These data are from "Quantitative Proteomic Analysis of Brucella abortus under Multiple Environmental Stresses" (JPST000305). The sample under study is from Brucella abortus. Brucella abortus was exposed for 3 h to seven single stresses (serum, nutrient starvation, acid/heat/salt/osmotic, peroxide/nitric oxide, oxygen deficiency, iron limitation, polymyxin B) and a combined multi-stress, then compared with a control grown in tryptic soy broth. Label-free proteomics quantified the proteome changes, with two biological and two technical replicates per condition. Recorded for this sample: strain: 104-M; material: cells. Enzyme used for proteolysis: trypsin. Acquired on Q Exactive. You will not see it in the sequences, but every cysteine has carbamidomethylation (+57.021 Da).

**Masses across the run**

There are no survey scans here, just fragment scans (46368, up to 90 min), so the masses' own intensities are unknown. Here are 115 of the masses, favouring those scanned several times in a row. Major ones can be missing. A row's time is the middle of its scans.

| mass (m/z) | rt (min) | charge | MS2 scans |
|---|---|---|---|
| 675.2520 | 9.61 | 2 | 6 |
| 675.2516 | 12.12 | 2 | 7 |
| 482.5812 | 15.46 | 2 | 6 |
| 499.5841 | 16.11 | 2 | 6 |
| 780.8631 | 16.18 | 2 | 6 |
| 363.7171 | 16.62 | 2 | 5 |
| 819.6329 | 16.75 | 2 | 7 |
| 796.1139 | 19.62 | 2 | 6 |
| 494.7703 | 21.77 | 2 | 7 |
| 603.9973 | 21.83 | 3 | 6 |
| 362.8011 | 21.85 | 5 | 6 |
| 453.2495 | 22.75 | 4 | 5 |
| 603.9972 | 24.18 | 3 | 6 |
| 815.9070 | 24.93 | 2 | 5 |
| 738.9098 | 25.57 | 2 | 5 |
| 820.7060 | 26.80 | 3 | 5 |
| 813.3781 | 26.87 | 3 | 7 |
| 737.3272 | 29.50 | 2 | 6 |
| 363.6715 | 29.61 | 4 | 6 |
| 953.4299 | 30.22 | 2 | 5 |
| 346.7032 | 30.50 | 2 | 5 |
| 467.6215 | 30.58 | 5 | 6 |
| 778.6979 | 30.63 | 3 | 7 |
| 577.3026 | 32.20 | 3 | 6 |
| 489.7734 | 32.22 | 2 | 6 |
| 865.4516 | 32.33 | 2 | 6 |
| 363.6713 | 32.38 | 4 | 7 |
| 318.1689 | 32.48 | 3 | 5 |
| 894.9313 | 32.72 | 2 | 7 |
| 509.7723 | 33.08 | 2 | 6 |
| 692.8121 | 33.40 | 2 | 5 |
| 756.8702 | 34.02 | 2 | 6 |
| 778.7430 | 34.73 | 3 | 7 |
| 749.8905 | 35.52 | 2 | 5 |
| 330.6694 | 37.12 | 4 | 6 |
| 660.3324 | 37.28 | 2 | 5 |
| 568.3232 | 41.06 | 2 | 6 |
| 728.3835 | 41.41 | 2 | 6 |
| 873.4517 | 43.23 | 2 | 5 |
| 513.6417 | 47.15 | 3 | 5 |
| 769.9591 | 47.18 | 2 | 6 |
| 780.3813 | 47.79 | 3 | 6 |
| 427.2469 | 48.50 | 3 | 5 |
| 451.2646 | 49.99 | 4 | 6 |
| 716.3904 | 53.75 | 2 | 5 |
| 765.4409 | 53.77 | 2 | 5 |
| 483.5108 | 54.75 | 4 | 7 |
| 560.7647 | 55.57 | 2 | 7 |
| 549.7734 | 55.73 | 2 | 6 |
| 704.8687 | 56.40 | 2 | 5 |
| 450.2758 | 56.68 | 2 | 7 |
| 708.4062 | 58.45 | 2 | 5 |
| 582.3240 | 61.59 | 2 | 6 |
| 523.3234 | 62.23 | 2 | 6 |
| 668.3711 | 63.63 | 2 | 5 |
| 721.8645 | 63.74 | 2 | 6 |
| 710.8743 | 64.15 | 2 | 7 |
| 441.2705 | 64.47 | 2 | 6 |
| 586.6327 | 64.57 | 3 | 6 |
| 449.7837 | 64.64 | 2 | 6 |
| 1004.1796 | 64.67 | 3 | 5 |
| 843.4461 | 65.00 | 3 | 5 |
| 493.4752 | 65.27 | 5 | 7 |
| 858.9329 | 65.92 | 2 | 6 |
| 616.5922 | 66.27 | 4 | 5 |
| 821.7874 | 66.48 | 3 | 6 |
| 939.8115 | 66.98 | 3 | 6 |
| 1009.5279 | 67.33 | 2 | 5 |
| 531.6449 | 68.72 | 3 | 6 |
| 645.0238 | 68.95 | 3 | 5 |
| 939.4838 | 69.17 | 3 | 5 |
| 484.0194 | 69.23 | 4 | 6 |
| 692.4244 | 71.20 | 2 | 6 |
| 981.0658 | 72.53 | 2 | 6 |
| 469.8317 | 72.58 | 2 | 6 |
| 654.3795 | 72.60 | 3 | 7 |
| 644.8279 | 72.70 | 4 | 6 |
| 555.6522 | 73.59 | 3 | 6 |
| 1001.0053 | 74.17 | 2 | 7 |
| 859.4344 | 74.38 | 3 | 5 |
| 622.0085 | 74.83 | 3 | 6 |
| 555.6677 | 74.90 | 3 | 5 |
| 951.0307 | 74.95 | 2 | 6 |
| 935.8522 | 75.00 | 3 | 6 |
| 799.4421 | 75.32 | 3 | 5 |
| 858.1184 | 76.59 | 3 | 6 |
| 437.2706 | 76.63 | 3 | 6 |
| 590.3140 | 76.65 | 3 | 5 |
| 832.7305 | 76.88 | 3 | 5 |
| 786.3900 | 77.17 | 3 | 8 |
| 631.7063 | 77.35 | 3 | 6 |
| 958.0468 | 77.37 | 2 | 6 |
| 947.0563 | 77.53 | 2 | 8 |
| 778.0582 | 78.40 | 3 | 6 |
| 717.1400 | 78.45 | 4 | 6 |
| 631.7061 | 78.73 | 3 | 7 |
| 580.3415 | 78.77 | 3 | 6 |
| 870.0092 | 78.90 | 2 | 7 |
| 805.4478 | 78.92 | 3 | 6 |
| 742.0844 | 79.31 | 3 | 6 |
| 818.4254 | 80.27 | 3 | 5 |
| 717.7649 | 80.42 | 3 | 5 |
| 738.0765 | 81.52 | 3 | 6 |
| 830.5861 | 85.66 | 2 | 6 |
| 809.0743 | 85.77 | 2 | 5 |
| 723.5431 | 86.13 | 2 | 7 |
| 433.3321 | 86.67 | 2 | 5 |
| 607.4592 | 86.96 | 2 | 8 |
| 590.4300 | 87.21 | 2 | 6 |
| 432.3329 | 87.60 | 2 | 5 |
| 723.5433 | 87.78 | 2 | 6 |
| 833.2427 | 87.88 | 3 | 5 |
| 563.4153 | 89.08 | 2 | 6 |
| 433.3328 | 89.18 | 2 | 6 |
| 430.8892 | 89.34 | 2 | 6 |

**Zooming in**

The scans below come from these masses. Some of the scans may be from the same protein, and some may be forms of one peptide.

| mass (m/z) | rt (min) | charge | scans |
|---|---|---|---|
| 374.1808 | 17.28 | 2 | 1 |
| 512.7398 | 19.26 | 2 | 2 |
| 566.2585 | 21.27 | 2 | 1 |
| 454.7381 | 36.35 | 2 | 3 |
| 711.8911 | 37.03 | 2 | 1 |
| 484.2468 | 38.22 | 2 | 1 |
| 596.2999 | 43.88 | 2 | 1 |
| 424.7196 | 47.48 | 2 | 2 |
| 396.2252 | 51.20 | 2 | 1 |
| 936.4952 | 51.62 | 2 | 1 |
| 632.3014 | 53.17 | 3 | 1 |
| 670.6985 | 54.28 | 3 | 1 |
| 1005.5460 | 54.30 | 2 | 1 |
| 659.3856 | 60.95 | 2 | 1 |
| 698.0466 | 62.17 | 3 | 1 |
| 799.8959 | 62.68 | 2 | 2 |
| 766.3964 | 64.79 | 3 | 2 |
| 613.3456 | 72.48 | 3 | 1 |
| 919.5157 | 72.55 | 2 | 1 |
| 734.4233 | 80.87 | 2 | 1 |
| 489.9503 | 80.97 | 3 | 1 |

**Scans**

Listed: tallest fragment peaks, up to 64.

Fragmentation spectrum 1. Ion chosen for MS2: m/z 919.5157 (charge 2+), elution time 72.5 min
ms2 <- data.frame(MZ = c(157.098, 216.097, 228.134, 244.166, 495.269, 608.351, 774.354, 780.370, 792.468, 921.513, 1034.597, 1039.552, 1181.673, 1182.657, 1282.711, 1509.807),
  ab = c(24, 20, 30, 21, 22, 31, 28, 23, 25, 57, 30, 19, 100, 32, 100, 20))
Top hit: GVATNLTFLEAIINHPK - very high
Source protein: Pyruvate carboxylase (pyc, Q57BA2)
Labelled peaks: y11 at 1282.711; y10 at 1181.673; y8 at 921.513; y5 at 608.351; b3 at 228.134; y9 at 1034.597; y7 at 792.468; b2 at 157.098; y4 at 495.269; y2 at 244.166; int. TN at 216.097

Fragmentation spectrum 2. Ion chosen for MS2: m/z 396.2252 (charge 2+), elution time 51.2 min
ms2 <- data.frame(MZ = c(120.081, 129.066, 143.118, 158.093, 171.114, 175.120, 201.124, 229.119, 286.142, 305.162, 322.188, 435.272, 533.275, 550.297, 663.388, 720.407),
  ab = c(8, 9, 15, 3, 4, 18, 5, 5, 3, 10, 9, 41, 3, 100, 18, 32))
Top hit: AGIDLFR - very high
Source protein: Pyruvate carboxylase (pyc, Q57BA2)
Labelled peaks: y4 at 550.297; y3 at 435.272; y6 at 720.407; y5 at 663.388; y1 at 175.120; int. GI-CO at 143.118; y2-NH3 at 305.162; y2 at 322.188; b2 at 129.066; immonium F at 120.081; int. ID-CO at 201.124; int. ID at 229.119; int. GI at 171.114; y4-NH3 at 533.275; int. GID at 286.142; y1-NH3 at 158.093

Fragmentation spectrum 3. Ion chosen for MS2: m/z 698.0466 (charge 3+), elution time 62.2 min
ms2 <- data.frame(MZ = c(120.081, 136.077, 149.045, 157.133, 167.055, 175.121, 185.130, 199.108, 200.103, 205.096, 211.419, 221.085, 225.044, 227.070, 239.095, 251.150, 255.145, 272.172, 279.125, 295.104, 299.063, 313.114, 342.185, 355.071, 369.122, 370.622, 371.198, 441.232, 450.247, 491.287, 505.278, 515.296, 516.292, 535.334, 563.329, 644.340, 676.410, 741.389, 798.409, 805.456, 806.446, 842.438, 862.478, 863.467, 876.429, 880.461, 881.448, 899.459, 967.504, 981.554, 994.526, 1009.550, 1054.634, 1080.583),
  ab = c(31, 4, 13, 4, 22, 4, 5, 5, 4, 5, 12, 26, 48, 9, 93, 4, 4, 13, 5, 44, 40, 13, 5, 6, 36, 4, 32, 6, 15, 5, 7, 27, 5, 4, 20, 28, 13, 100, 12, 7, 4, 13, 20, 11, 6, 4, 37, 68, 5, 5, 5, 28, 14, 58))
Top hit: AQIHILEGFAIGTPESGVPR - very high
Source protein: Pyruvate carboxylase (pyc, Q57BA2)
Labelled peaks: y7 at 741.389; y9 at 899.459; b10 at 1080.583; y9-H2O at 881.448; y7²⁺ at 371.198; immonium F at 120.081; b9 at 1009.550; y6 at 644.340; y5 at 515.296; b5 at 563.329; b8 at 862.478; b4 at 450.247; y8 at 842.438; b6 at 676.410; y2 at 272.172; b7 at 805.456; b9²⁺ at 505.278; y9-H2O²⁺ at 441.232; int. GF at 205.096; y10-H2O at 994.526; int. TP at 199.108; int. AI at 185.130; a9 at 981.554; b2 at 200.103; y1 at 175.121; a5 at 535.334; y2-NH3 at 255.145; int. AI-CO at 157.133; int. IH at 251.150

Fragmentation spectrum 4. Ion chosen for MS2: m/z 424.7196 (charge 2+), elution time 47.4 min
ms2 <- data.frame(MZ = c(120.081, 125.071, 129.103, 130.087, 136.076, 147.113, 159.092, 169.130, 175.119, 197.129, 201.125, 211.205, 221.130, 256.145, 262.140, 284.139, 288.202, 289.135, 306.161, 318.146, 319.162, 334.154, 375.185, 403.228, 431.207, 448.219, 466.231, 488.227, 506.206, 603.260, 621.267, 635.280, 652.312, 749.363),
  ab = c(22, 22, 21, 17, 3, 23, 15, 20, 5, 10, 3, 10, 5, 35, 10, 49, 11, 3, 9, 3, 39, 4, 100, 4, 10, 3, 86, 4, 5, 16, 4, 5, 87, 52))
Top hit: VPWFGDK - very high
Source protein: Pyruvate carboxylase (pyc, Q57BA2)
Labelled peaks: y6²⁺ at 375.185; y5 at 652.312; y4 at 466.231; y6 at 749.363; int. PW at 284.139; y3 at 319.162; int. PW-CO at 256.145; y1 at 147.113; immonium F at 120.081; y1-H2O at 129.103; y1-NH3 at 130.087; int. PWFGD at 603.260; immonium W at 159.092; y2 at 262.140; int. PWF at 431.207; b2 at 197.129; int. WF-CO at 306.161; y5-NH3 at 635.280; int. WFGD at 506.206; int. WF at 334.154; int. PWFG at 488.227; y4-H2O at 448.219; y5-NH3²⁺ at 318.146

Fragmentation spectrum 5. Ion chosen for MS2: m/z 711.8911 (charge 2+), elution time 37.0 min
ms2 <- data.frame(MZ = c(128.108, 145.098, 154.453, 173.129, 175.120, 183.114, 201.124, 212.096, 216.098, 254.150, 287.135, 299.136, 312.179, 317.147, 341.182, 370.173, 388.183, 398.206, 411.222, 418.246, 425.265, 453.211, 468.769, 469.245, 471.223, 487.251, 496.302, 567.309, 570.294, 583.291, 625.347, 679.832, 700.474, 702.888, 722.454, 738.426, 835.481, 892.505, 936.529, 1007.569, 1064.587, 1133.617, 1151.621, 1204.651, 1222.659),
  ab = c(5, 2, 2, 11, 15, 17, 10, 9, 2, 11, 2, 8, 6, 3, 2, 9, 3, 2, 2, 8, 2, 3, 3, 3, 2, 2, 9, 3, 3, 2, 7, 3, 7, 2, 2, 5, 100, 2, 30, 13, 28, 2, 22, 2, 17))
Top hit: VTASGATPLEAIHR - very high
Source protein: Pyruvate carboxylase (pyc, Q57BA2)
Labelled peaks: y7 at 835.481; y8 at 936.529; y10 at 1064.587; y11 at 1151.621; y12 at 1222.659; b2-H2O at 183.114; y1 at 175.120; y9 at 1007.569; b3-H2O at 254.150; a2 at 173.129; b2 at 201.124; y4 at 496.302; y7²⁺ at 418.246; y5 at 625.347; y2 at 312.179; y6 at 738.426; int. TASG at 317.147; y11-H2O²⁺ at 567.309; b6-H2O at 469.245; b7-H2O at 570.294; y8²⁺ at 468.769; b4-H2O at 341.182; precursor-H2O²⁺ at 702.888; y11-H2O at 1133.617; b6 at 487.251; y3 at 425.265; int. ASG at 216.098; b5-H2O at 398.206; int. ASGA at 287.135; y12-H2O at 1204.651

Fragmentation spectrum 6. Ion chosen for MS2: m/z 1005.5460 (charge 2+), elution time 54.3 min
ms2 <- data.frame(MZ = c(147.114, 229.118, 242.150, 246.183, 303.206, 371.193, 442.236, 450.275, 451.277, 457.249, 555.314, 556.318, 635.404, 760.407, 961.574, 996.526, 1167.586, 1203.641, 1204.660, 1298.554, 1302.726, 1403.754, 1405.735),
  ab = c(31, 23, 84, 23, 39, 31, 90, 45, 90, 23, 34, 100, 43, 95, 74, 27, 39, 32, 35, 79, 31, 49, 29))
Top hit: IQVEHTVTEEVTGIDIVK - high
Source protein: Pyruvate carboxylase (pyc, Q57BA2)
Labelled peaks: b2 at 242.150; y13 at 1403.754; y11 at 1203.641; y12 at 1302.726; y1 at 147.114; precursor-H2O²⁺ at 996.526; y2 at 246.183

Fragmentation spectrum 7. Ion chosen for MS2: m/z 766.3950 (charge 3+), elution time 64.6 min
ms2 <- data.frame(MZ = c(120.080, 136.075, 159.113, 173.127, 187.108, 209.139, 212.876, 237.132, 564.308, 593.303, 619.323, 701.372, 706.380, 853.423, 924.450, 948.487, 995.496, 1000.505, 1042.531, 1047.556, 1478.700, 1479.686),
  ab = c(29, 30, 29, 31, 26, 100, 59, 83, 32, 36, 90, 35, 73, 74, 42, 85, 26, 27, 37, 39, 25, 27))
Top hit: HVEVQILGDTYGNAVHLFER - high
Source protein: Pyruvate carboxylase (pyc, Q57BA2)
Labelled peaks: a2 at 209.139; b2 at 237.132; b6 at 706.380; y9 at 1042.531; b5 at 593.303; y5 at 701.372; y4 at 564.308; immonium Y at 136.075; immonium F at 120.080; y13 at 1478.700

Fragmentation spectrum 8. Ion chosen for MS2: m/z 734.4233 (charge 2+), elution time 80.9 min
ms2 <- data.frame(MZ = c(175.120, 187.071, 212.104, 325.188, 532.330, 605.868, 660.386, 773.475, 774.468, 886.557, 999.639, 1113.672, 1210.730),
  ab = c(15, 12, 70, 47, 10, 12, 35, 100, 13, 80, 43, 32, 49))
Top hit: EGAPNLLLQMLLR - very high
Source protein: Pyruvate carboxylase (pyc, Q57BA2)
Labelled peaks: y6 at 773.475; y7 at 886.557; int. PN at 212.104; y10 at 1210.730; int. PNL at 325.188; y8 at 999.639; y5 at 660.386; y9 at 1113.672; y1 at 175.120; b2 at 187.071; y10²⁺ at 605.868; y4 at 532.330

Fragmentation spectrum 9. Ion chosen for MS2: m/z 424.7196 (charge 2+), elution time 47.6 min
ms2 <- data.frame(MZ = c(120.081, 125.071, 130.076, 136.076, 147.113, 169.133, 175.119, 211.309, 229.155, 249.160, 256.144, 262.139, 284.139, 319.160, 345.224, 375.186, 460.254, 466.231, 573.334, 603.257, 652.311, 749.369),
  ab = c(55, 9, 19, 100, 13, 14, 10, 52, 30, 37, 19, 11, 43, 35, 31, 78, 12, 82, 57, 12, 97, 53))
The same precursor as scan 4 and at about the same time. Recurring here: that scan's y1, y2, y3, y4, y5, y6 and y6²⁺.
Top hit: VPWFGDK - very high
Source protein: Pyruvate carboxylase (pyc, Q57BA2)
Labelled peaks: y5 at 652.311; y4 at 466.231; y6²⁺ at 375.186; immonium F at 120.081; y6 at 749.369; int. PW at 284.139; y3 at 319.160; int. PW-CO at 256.144; a2 at 169.133; y1 at 147.113; int. PWFGD at 603.257; y2 at 262.139

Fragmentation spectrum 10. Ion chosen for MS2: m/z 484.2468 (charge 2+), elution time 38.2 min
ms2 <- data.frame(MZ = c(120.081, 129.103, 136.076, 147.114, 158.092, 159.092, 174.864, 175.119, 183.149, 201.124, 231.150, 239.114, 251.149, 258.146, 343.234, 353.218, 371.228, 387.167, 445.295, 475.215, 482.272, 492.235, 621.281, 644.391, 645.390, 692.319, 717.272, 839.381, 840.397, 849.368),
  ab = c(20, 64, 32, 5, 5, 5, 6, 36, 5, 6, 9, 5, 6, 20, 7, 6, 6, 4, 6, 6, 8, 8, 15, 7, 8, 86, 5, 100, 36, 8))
Top hit: KFAEWMR - very high
Source protein: Pyruvate carboxylase (pyc, Q57BA2)
Labelled peaks: y6 at 839.381; y5 at 692.319; y1 at 175.119; immonium F at 120.081; y4 at 621.281; y3 at 492.235; y3-NH3 at 475.215; y1-NH3 at 158.092; immonium W at 159.092; int. AEW at 387.167

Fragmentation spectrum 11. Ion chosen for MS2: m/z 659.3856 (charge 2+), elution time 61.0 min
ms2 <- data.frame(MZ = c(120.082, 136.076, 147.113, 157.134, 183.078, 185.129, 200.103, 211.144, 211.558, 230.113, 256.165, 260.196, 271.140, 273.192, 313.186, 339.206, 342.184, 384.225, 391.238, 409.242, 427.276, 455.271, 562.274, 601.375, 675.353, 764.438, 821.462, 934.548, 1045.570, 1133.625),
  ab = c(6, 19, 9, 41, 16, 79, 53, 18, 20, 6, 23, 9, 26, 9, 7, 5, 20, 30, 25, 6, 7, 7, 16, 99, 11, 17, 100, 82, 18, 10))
Top hit: LAAQIGYPLMLK - very high
Source protein: Pyruvate carboxylase (pyc, Q57BA2)
Labelled peaks: y7 at 821.462; y5 at 601.375; y8 at 934.548; b2 at 185.129; int. AQ at 200.103; a2 at 157.134; b4 at 384.225; int. AAQ at 271.140; y3 at 391.238; b3 at 256.165; int. PLM at 342.184; immonium Y at 136.076; y9-NH3 at 1045.570; int. PL at 211.144; y6 at 764.438; y10 at 1133.625; y1 at 147.113; y2 at 260.196; int. PLML at 455.271; int. AQI at 313.186

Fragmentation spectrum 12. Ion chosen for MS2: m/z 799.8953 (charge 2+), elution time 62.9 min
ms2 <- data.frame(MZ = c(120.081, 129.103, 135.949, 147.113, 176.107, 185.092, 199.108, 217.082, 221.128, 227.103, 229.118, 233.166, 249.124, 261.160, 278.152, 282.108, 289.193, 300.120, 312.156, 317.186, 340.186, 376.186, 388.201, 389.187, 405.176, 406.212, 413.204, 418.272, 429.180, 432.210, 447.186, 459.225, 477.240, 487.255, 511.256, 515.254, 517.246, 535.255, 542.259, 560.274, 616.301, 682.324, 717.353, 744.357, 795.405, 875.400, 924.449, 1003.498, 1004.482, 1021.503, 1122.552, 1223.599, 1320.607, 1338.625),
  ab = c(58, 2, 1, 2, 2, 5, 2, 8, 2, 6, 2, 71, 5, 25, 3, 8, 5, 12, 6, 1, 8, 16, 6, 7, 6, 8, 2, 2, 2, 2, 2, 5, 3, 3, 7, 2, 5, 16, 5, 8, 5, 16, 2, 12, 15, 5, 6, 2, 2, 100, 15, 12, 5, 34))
Top hit: FIDTTPELFEQMK - very high
Source protein: Pyruvate carboxylase (pyc, Q57BA2)
Labelled peaks: y8 at 1021.503; a2 at 233.166; immonium F at 120.081; y11 at 1338.625; b2 at 261.160; y5 at 682.324; b3 at 376.186; y4 at 535.255; y9 at 1122.552; y6 at 795.405; y10 at 1223.599; int. PELFEQ at 744.357; b5-H2O at 560.274; int. PEL at 340.186; y3 at 406.212; int. DT at 217.082; y3-NH3 at 389.187; y8²⁺ at 511.256; y3-H2O at 388.201; y7 at 924.449; int. PE at 227.103; int. FEQ at 405.176; y11-H2O at 1320.607; y4-H2O at 517.246; int. PELFE at 616.301; b4-H2O at 459.225; int. PELF at 487.255; b4 at 477.240; y2 at 278.152; y8-NH3 at 1004.482; y1 at 147.113; y8-H2O at 1003.498; y1-H2O at 129.103; y12-H2O²⁺ at 717.353; int. TP at 199.108; int. ID at 229.118

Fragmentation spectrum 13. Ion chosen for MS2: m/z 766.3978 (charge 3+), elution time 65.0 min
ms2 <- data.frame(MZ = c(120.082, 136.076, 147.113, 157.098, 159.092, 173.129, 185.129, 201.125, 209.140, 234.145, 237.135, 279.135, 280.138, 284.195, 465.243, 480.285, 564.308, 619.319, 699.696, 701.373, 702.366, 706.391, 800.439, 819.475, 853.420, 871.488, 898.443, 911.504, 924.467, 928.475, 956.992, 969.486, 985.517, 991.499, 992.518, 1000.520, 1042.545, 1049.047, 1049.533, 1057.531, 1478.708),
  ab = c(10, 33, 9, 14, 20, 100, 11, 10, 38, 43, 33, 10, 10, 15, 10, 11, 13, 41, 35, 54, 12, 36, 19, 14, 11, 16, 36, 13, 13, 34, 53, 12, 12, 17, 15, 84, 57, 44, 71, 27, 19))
Same precursor as scan 7 and at about the same time. Recurring here: scan 7's b2, b6, y4, y5, y9 and y13.
Top hit: HVEVQILGDTYGNAVHLFER - very high
Source protein: Pyruvate carboxylase (pyc, Q57BA2)
Labelled peaks: y9 at 1042.545; y5 at 701.373; b11-H2O²⁺ at 619.319; a2 at 209.140; b6 at 706.391; b2 at 237.135; immonium Y at 136.076; y6 at 800.439; y13 at 1478.708; y7 at 871.488; int. ILG at 284.195; b7 at 819.475; y4 at 564.308; y8 at 985.517; b4 at 465.243; immonium F at 120.082

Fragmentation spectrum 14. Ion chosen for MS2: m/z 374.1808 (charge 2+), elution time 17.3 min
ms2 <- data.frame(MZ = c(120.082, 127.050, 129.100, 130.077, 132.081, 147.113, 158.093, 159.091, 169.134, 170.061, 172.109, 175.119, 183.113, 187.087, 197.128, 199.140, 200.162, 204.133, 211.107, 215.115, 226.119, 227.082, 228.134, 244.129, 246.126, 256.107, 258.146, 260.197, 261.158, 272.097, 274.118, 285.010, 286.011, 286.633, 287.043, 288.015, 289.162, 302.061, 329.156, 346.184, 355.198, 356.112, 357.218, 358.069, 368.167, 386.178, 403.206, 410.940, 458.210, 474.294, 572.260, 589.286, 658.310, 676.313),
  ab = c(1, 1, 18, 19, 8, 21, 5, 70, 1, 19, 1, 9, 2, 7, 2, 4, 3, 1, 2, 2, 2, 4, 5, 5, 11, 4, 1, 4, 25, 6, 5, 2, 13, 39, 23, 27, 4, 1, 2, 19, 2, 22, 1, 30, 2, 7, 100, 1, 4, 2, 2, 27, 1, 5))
Top hit: ASWGGGGR - very high
Source protein: Pyruvate carboxylase (pyc, Q57BA2)
Labelled peaks: y5 at 403.206; immonium W at 159.091; y6-NH3²⁺ at 286.633; y6 at 589.286; y4 at 346.184; int. SW-CO at 246.126; y1 at 175.119; y5-NH3 at 386.178; int. SW at 274.118; y7 at 676.313; y1-NH3 at 158.093; y3 at 289.162; int. SW-H2O at 256.107; y6-NH3 at 572.260; y4-NH3 at 329.156; y2-NH3 at 215.115; y7-H2O at 658.310

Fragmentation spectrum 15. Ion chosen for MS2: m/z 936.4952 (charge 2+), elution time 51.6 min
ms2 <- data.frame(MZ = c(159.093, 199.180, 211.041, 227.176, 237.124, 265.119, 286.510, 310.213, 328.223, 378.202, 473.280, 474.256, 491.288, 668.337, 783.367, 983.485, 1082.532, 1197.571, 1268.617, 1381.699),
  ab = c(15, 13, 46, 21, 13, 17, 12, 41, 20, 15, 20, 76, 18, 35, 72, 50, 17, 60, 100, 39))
Top hit: LLTYIADVTVN(+0.98)GHPETK - very high
Source protein: Pyruvate carboxylase (pyc, Q57BA2)
Labelled peaks: y12 at 1268.617; y4 at 474.256; y7 at 783.367; y11 at 1197.571; y9 at 983.485; b3-H2O at 310.213; y13 at 1381.699; y6 at 668.337; b2 at 227.176; b3 at 328.223; b4-H2O at 473.280; b4 at 491.288; int. TY at 265.119; y10 at 1082.532; int. LTY at 378.202; a2 at 199.180; int. TY-CO at 237.124

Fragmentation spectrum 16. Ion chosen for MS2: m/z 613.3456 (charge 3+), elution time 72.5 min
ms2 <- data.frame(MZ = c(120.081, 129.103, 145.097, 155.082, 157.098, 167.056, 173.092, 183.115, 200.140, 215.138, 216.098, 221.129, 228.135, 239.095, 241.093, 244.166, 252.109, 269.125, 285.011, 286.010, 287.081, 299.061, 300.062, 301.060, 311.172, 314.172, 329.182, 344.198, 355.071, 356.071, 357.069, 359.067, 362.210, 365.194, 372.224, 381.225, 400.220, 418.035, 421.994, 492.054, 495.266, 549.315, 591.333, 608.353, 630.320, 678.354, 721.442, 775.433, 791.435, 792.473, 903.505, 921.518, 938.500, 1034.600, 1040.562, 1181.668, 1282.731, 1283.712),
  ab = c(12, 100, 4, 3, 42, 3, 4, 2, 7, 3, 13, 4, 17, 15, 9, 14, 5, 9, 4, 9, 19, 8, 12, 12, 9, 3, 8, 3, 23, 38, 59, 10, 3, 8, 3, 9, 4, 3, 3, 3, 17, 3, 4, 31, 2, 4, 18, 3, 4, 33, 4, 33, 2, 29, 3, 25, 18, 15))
The same neutral mass as scan 1, at another charge and at about the same time. The peaks in common include that scan's y2, y4, y5, y7, y8, y9, y10 and y11.
Top hit: GVATNLTFLEAIINHPK - very high
Source protein: Pyruvate carboxylase (pyc, Q57BA2)
Labelled peaks: a2 at 129.103; b2 at 157.098; y7 at 792.473; y8 at 921.518; y5 at 608.353; y9 at 1034.600; y10 at 1181.668; y6 at 721.442; y11 at 1282.731; y4 at 495.266; b3 at 228.135; y2 at 244.166; int. TN at 216.098; immonium F at 120.081; b4-H2O at 311.172; y3 at 381.225; b4 at 329.182; int. INH at 365.194; a3 at 200.140; int. NH at 252.109; int. AT at 173.092; y8-H2O at 903.505; y10²⁺ at 591.333; int. ATNL at 400.220; int. AT-CO at 145.097; int. LTF-H2O at 344.198; int. LEA at 314.172; int. LTF at 362.210; int. LT at 215.138; int. AT-H2O at 155.082

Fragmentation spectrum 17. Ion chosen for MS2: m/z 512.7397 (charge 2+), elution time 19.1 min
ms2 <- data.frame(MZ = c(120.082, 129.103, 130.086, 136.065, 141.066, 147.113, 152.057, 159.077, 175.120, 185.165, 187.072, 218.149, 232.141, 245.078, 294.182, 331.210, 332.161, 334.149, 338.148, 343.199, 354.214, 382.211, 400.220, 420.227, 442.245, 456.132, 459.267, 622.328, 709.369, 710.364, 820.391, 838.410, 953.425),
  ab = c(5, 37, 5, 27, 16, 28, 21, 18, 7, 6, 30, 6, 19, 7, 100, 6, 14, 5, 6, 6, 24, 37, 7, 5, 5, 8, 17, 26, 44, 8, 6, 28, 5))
Top hit: ADESYQVGR - very high
Source protein: Pyruvate carboxylase (pyc, Q57BA2)
Labelled peaks: y6 at 709.369; b2 at 187.072; y7 at 838.410; y5 at 622.328; y2 at 232.141; a2 at 159.077; y4 at 459.267; y1 at 175.120; y7-H2O at 820.391; y3 at 331.210; y8 at 953.425; y4-NH3 at 442.245

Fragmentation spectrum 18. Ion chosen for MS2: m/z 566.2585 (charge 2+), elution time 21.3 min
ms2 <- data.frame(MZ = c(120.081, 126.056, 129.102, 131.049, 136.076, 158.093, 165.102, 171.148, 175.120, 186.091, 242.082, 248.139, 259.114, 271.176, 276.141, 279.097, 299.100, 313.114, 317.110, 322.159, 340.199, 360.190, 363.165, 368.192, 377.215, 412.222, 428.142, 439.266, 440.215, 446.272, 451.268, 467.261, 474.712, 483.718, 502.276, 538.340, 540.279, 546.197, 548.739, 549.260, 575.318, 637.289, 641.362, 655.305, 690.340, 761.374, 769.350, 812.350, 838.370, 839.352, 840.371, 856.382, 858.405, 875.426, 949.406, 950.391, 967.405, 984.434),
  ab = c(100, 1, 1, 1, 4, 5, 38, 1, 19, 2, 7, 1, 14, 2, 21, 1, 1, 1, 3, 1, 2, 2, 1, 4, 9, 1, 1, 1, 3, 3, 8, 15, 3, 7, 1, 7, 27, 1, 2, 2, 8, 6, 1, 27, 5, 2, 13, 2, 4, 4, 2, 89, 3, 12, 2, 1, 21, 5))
Top hit: FQSNDYTTR - very high
Source protein: Pyruvate carboxylase (pyc, Q57BA2)
Labelled peaks: immonium F at 120.081; y7 at 856.382; y5 at 655.305; y4 at 540.279; y8-NH3 at 967.405; y1 at 175.120; y6 at 769.350; y3 at 377.215; y8-H2O²⁺ at 483.718; y5-H2O at 637.289; y1-NH3 at 158.093; y8 at 984.434; y7-H2O at 838.370; immonium Y at 136.076; y7-NH3 at 839.352; int. SND at 317.110; y3-NH3 at 360.190; b3 at 363.165; a2 at 248.139; int. SND-H2O at 299.100; int. DY at 279.097

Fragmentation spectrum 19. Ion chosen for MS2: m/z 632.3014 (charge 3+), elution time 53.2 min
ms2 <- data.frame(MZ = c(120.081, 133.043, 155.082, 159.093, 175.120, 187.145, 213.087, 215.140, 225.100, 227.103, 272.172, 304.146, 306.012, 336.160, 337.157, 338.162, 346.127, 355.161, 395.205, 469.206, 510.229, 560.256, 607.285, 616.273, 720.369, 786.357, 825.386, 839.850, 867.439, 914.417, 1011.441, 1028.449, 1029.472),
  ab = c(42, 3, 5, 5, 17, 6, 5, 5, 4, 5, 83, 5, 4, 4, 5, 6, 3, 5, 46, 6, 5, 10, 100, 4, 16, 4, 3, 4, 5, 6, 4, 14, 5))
Top hit: ITTEDPEQNFIPDYGR - very high
Source protein: Pyruvate carboxylase (pyc, Q57BA2)
Labelled peaks: y5 at 607.285; y3 at 395.205; immonium F at 120.081; y1 at 175.120; y6 at 720.369; b9 at 1028.449; b5 at 560.256; int. PEQN at 469.206; b8 at 914.417; a2 at 187.145; y4 at 510.229; y7 at 867.439; b2 at 215.140; y5²⁺ at 304.146; int. PE at 227.103; int. PEQ at 355.161; int. DP at 213.087; int. PEQNF at 616.273; b7 at 786.357; b9-NH3 at 1011.441; int. TED at 346.127

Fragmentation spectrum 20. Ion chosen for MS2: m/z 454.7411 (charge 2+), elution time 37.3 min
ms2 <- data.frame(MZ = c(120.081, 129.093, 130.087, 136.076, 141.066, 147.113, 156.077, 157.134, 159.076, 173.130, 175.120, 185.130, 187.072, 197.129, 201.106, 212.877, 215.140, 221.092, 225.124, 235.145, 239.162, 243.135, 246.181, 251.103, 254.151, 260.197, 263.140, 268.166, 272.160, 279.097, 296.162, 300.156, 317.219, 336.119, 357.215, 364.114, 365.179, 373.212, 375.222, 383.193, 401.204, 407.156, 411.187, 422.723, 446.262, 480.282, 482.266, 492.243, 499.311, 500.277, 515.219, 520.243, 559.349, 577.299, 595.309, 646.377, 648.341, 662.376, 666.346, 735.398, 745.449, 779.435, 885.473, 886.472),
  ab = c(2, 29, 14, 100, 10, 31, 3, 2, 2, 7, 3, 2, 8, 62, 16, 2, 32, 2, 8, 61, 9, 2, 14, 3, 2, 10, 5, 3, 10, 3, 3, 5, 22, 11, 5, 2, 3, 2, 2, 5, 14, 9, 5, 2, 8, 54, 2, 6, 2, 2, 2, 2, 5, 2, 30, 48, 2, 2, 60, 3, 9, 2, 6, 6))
Top hit: ELADYGLK - very high
Source protein: Pyruvate carboxylase (pyc, Q57BA2)
Labelled peaks: immonium Y at 136.076; y6 at 666.346; y4 at 480.282; a2 at 215.140; y1 at 147.113; y5 at 595.309; y3 at 317.219; y1-NH3 at 130.087; int. DYG at 336.119; y2 at 260.197; int. ADYG at 407.156; b2-H2O at 225.124; int. AD at 187.072; int. LAD at 300.156; b4-H2O at 411.187; int. DY at 279.097; b3-H2O at 296.162; int. DY-CO at 251.103; y6-H2O at 648.341; y5-H2O at 577.299; int. AD-CO at 159.076; b2 at 243.135; y7 at 779.435; int. LA-CO at 157.134; int. LA at 185.130; int. YG at 221.092
Likely also present: YVSLAEVK, 2+, precursor 454.76. Ions: y2 at 246.181; b2 at 263.140; y3 at 375.222; y4 at 446.262; y5 at 559.349; y6 at 646.377; y7 at 745.449

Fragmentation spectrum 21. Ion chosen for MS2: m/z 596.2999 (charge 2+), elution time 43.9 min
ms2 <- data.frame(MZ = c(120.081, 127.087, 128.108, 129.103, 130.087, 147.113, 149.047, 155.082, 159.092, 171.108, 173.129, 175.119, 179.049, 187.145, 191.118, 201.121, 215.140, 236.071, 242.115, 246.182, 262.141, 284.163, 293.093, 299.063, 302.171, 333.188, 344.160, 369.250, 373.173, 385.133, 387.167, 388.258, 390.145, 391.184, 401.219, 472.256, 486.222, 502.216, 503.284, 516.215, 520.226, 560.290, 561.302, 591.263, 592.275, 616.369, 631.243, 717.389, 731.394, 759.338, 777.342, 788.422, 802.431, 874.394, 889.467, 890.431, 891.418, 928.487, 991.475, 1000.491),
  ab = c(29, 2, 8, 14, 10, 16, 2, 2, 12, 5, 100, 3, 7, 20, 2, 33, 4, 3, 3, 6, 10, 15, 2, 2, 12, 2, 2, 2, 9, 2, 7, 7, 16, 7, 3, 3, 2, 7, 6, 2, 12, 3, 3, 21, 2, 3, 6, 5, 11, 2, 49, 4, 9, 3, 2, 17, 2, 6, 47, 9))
Top hit: TVTIWAEEDK - very high
Source protein: Pyruvate carboxylase (pyc, Q57BA2)
Labelled peaks: a2 at 173.129; y6 at 777.342; y8 at 991.475; b2 at 201.121; y5 at 591.263; int. TI-CO at 187.145; y7 at 890.431; y1 at 147.113; b3-H2O at 284.163; y1-H2O at 129.103; y4 at 520.226; immonium W at 159.092; b3 at 302.171; y1-NH3 at 130.087; y2 at 262.141; y3-H2O at 373.173; y3 at 391.184; y4-H2O at 502.216; int. WAE at 387.167; int. TI at 215.140; int. TIW at 401.219; int. TIWA at 472.256; y6-H2O at 759.338

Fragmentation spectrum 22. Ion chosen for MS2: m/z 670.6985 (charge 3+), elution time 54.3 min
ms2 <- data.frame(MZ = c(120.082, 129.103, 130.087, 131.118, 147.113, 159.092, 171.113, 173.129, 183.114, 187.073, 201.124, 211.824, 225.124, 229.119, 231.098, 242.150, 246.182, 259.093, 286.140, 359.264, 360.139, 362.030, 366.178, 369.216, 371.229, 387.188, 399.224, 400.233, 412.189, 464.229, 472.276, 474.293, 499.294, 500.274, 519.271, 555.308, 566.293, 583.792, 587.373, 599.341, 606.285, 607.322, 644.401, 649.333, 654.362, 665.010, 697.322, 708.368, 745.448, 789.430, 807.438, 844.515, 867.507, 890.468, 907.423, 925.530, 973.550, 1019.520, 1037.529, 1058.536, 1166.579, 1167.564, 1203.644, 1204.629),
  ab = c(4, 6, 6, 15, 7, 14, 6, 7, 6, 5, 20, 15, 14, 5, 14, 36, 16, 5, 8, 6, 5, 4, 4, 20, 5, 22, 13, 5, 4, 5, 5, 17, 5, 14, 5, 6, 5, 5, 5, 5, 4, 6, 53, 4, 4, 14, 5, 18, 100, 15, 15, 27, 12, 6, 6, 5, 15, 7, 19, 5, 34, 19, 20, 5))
Same neutral mass as scan 6, at another charge and at about the same time. Shared peaks include that scan's b2, y1, y2 and y11.
Top hit: IQVEHTVTEEVTGIDIVK - very high
Source protein: Pyruvate carboxylase (pyc, Q57BA2)
Labelled peaks: y7 at 745.448; y6 at 644.401; b2 at 242.150; b10 at 1166.579; y8 at 844.515; int. EVTG at 387.188; int. TV at 201.124; y11 at 1203.644; b9 at 1037.529; b6 at 708.368; y4 at 474.293; y2 at 246.182; b7 at 807.438; y9 at 973.550; b7-H2O at 789.430; int. TE at 231.098; b2-NH3 at 225.124; int. GIDI at 399.224; int. GID at 286.140; y1 at 147.113; int. TV-CO at 173.129; b9-H2O at 1019.520; int. TV-H2O at 183.114; y1-H2O at 129.103; b8-H2O at 890.468; b5 at 607.322; y3 at 359.264; int. GI at 171.113; y1-NH3 at 130.087; y5 at 587.373; int. TEE at 360.139; b10²⁺ at 583.792; int. VE at 229.119; int. VTGI at 371.229; int. EE at 259.093; b9²⁺ at 519.271; int. VEH at 366.178

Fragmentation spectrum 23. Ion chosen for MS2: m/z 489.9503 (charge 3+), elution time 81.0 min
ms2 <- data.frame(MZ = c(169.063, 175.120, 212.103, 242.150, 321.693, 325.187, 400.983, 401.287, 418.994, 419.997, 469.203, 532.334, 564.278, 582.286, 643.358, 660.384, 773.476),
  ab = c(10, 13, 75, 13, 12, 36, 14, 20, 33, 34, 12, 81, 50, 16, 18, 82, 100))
The same neutral mass as scan 8, in a different charge state and at about the same time. The peaks in common include that scan's y1, y4, y5 and y6.
Top hit: EGAPNLLLQMLLR - very high
Source protein: Pyruvate carboxylase (pyc, Q57BA2)
Labelled peaks: y6 at 773.476; y5 at 660.384; y4 at 532.334; int. PN at 212.103; b6-H2O at 564.278; int. PNL at 325.187; y3 at 401.287; y5-NH3 at 643.358; b6 at 582.286; int. LQ at 242.150; y1 at 175.120; b5 at 469.203; b2-H2O at 169.063

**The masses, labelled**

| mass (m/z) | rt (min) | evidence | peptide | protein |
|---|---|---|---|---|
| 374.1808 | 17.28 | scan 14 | ASWGGGGR | pyc |
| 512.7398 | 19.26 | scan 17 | ADESYQVGR | pyc |
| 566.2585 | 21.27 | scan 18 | FQSNDYTTR | pyc |
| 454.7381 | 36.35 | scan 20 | ELADYGLK | pyc |
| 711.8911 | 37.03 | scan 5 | VTASGATPLEAIHR | pyc |
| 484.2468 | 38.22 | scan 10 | KFAEWMR | pyc |
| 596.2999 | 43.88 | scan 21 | TVTIWAEEDK | pyc |
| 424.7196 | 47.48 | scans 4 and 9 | VPWFGDK | pyc |
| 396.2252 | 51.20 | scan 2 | AGIDLFR | pyc |
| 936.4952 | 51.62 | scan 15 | LLTYIADVTVN(+0.98)GHPETK | pyc |
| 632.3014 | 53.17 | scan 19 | ITTEDPEQNFIPDYGR | pyc |
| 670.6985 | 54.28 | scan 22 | IQVEHTVTEEVTGIDIVK | pyc |
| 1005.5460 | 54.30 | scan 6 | IQVEHTVTEEVTGIDIVK | pyc |
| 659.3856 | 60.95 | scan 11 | LAAQIGYPLMLK | pyc |
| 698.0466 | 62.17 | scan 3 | AQIHILEGFAIGTPESGVPR | pyc |
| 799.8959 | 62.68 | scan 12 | FIDTTPELFEQMK | pyc |
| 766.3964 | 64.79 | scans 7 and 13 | HVEVQILGDTYGNAVHLFER | pyc |
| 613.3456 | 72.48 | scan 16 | GVATNLTFLEAIINHPK | pyc |
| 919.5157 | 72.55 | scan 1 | GVATNLTFLEAIINHPK | pyc |
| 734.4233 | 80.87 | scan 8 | EGAPNLLLQMLLR | pyc |
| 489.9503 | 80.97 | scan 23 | EGAPNLLLQMLLR | pyc |

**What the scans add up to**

- Scans 1, 2, 3, 4, 5, 6, 7, 8, 9, 10, 11, 12, 13, 14, 15, 16, 17, 18, 19, 20, 21, 22 and 23: 18 peptides of Pyruvate carboxylase (pyc, Q57BA2). These scans cover residues 34-43, 51-59, 160-179, 221-240, 267-274, 307-344, 359-374, 410-423, 435-473, 481-497, 511-517, 534-540, 614-626 and 651-657 of its 1158 residues.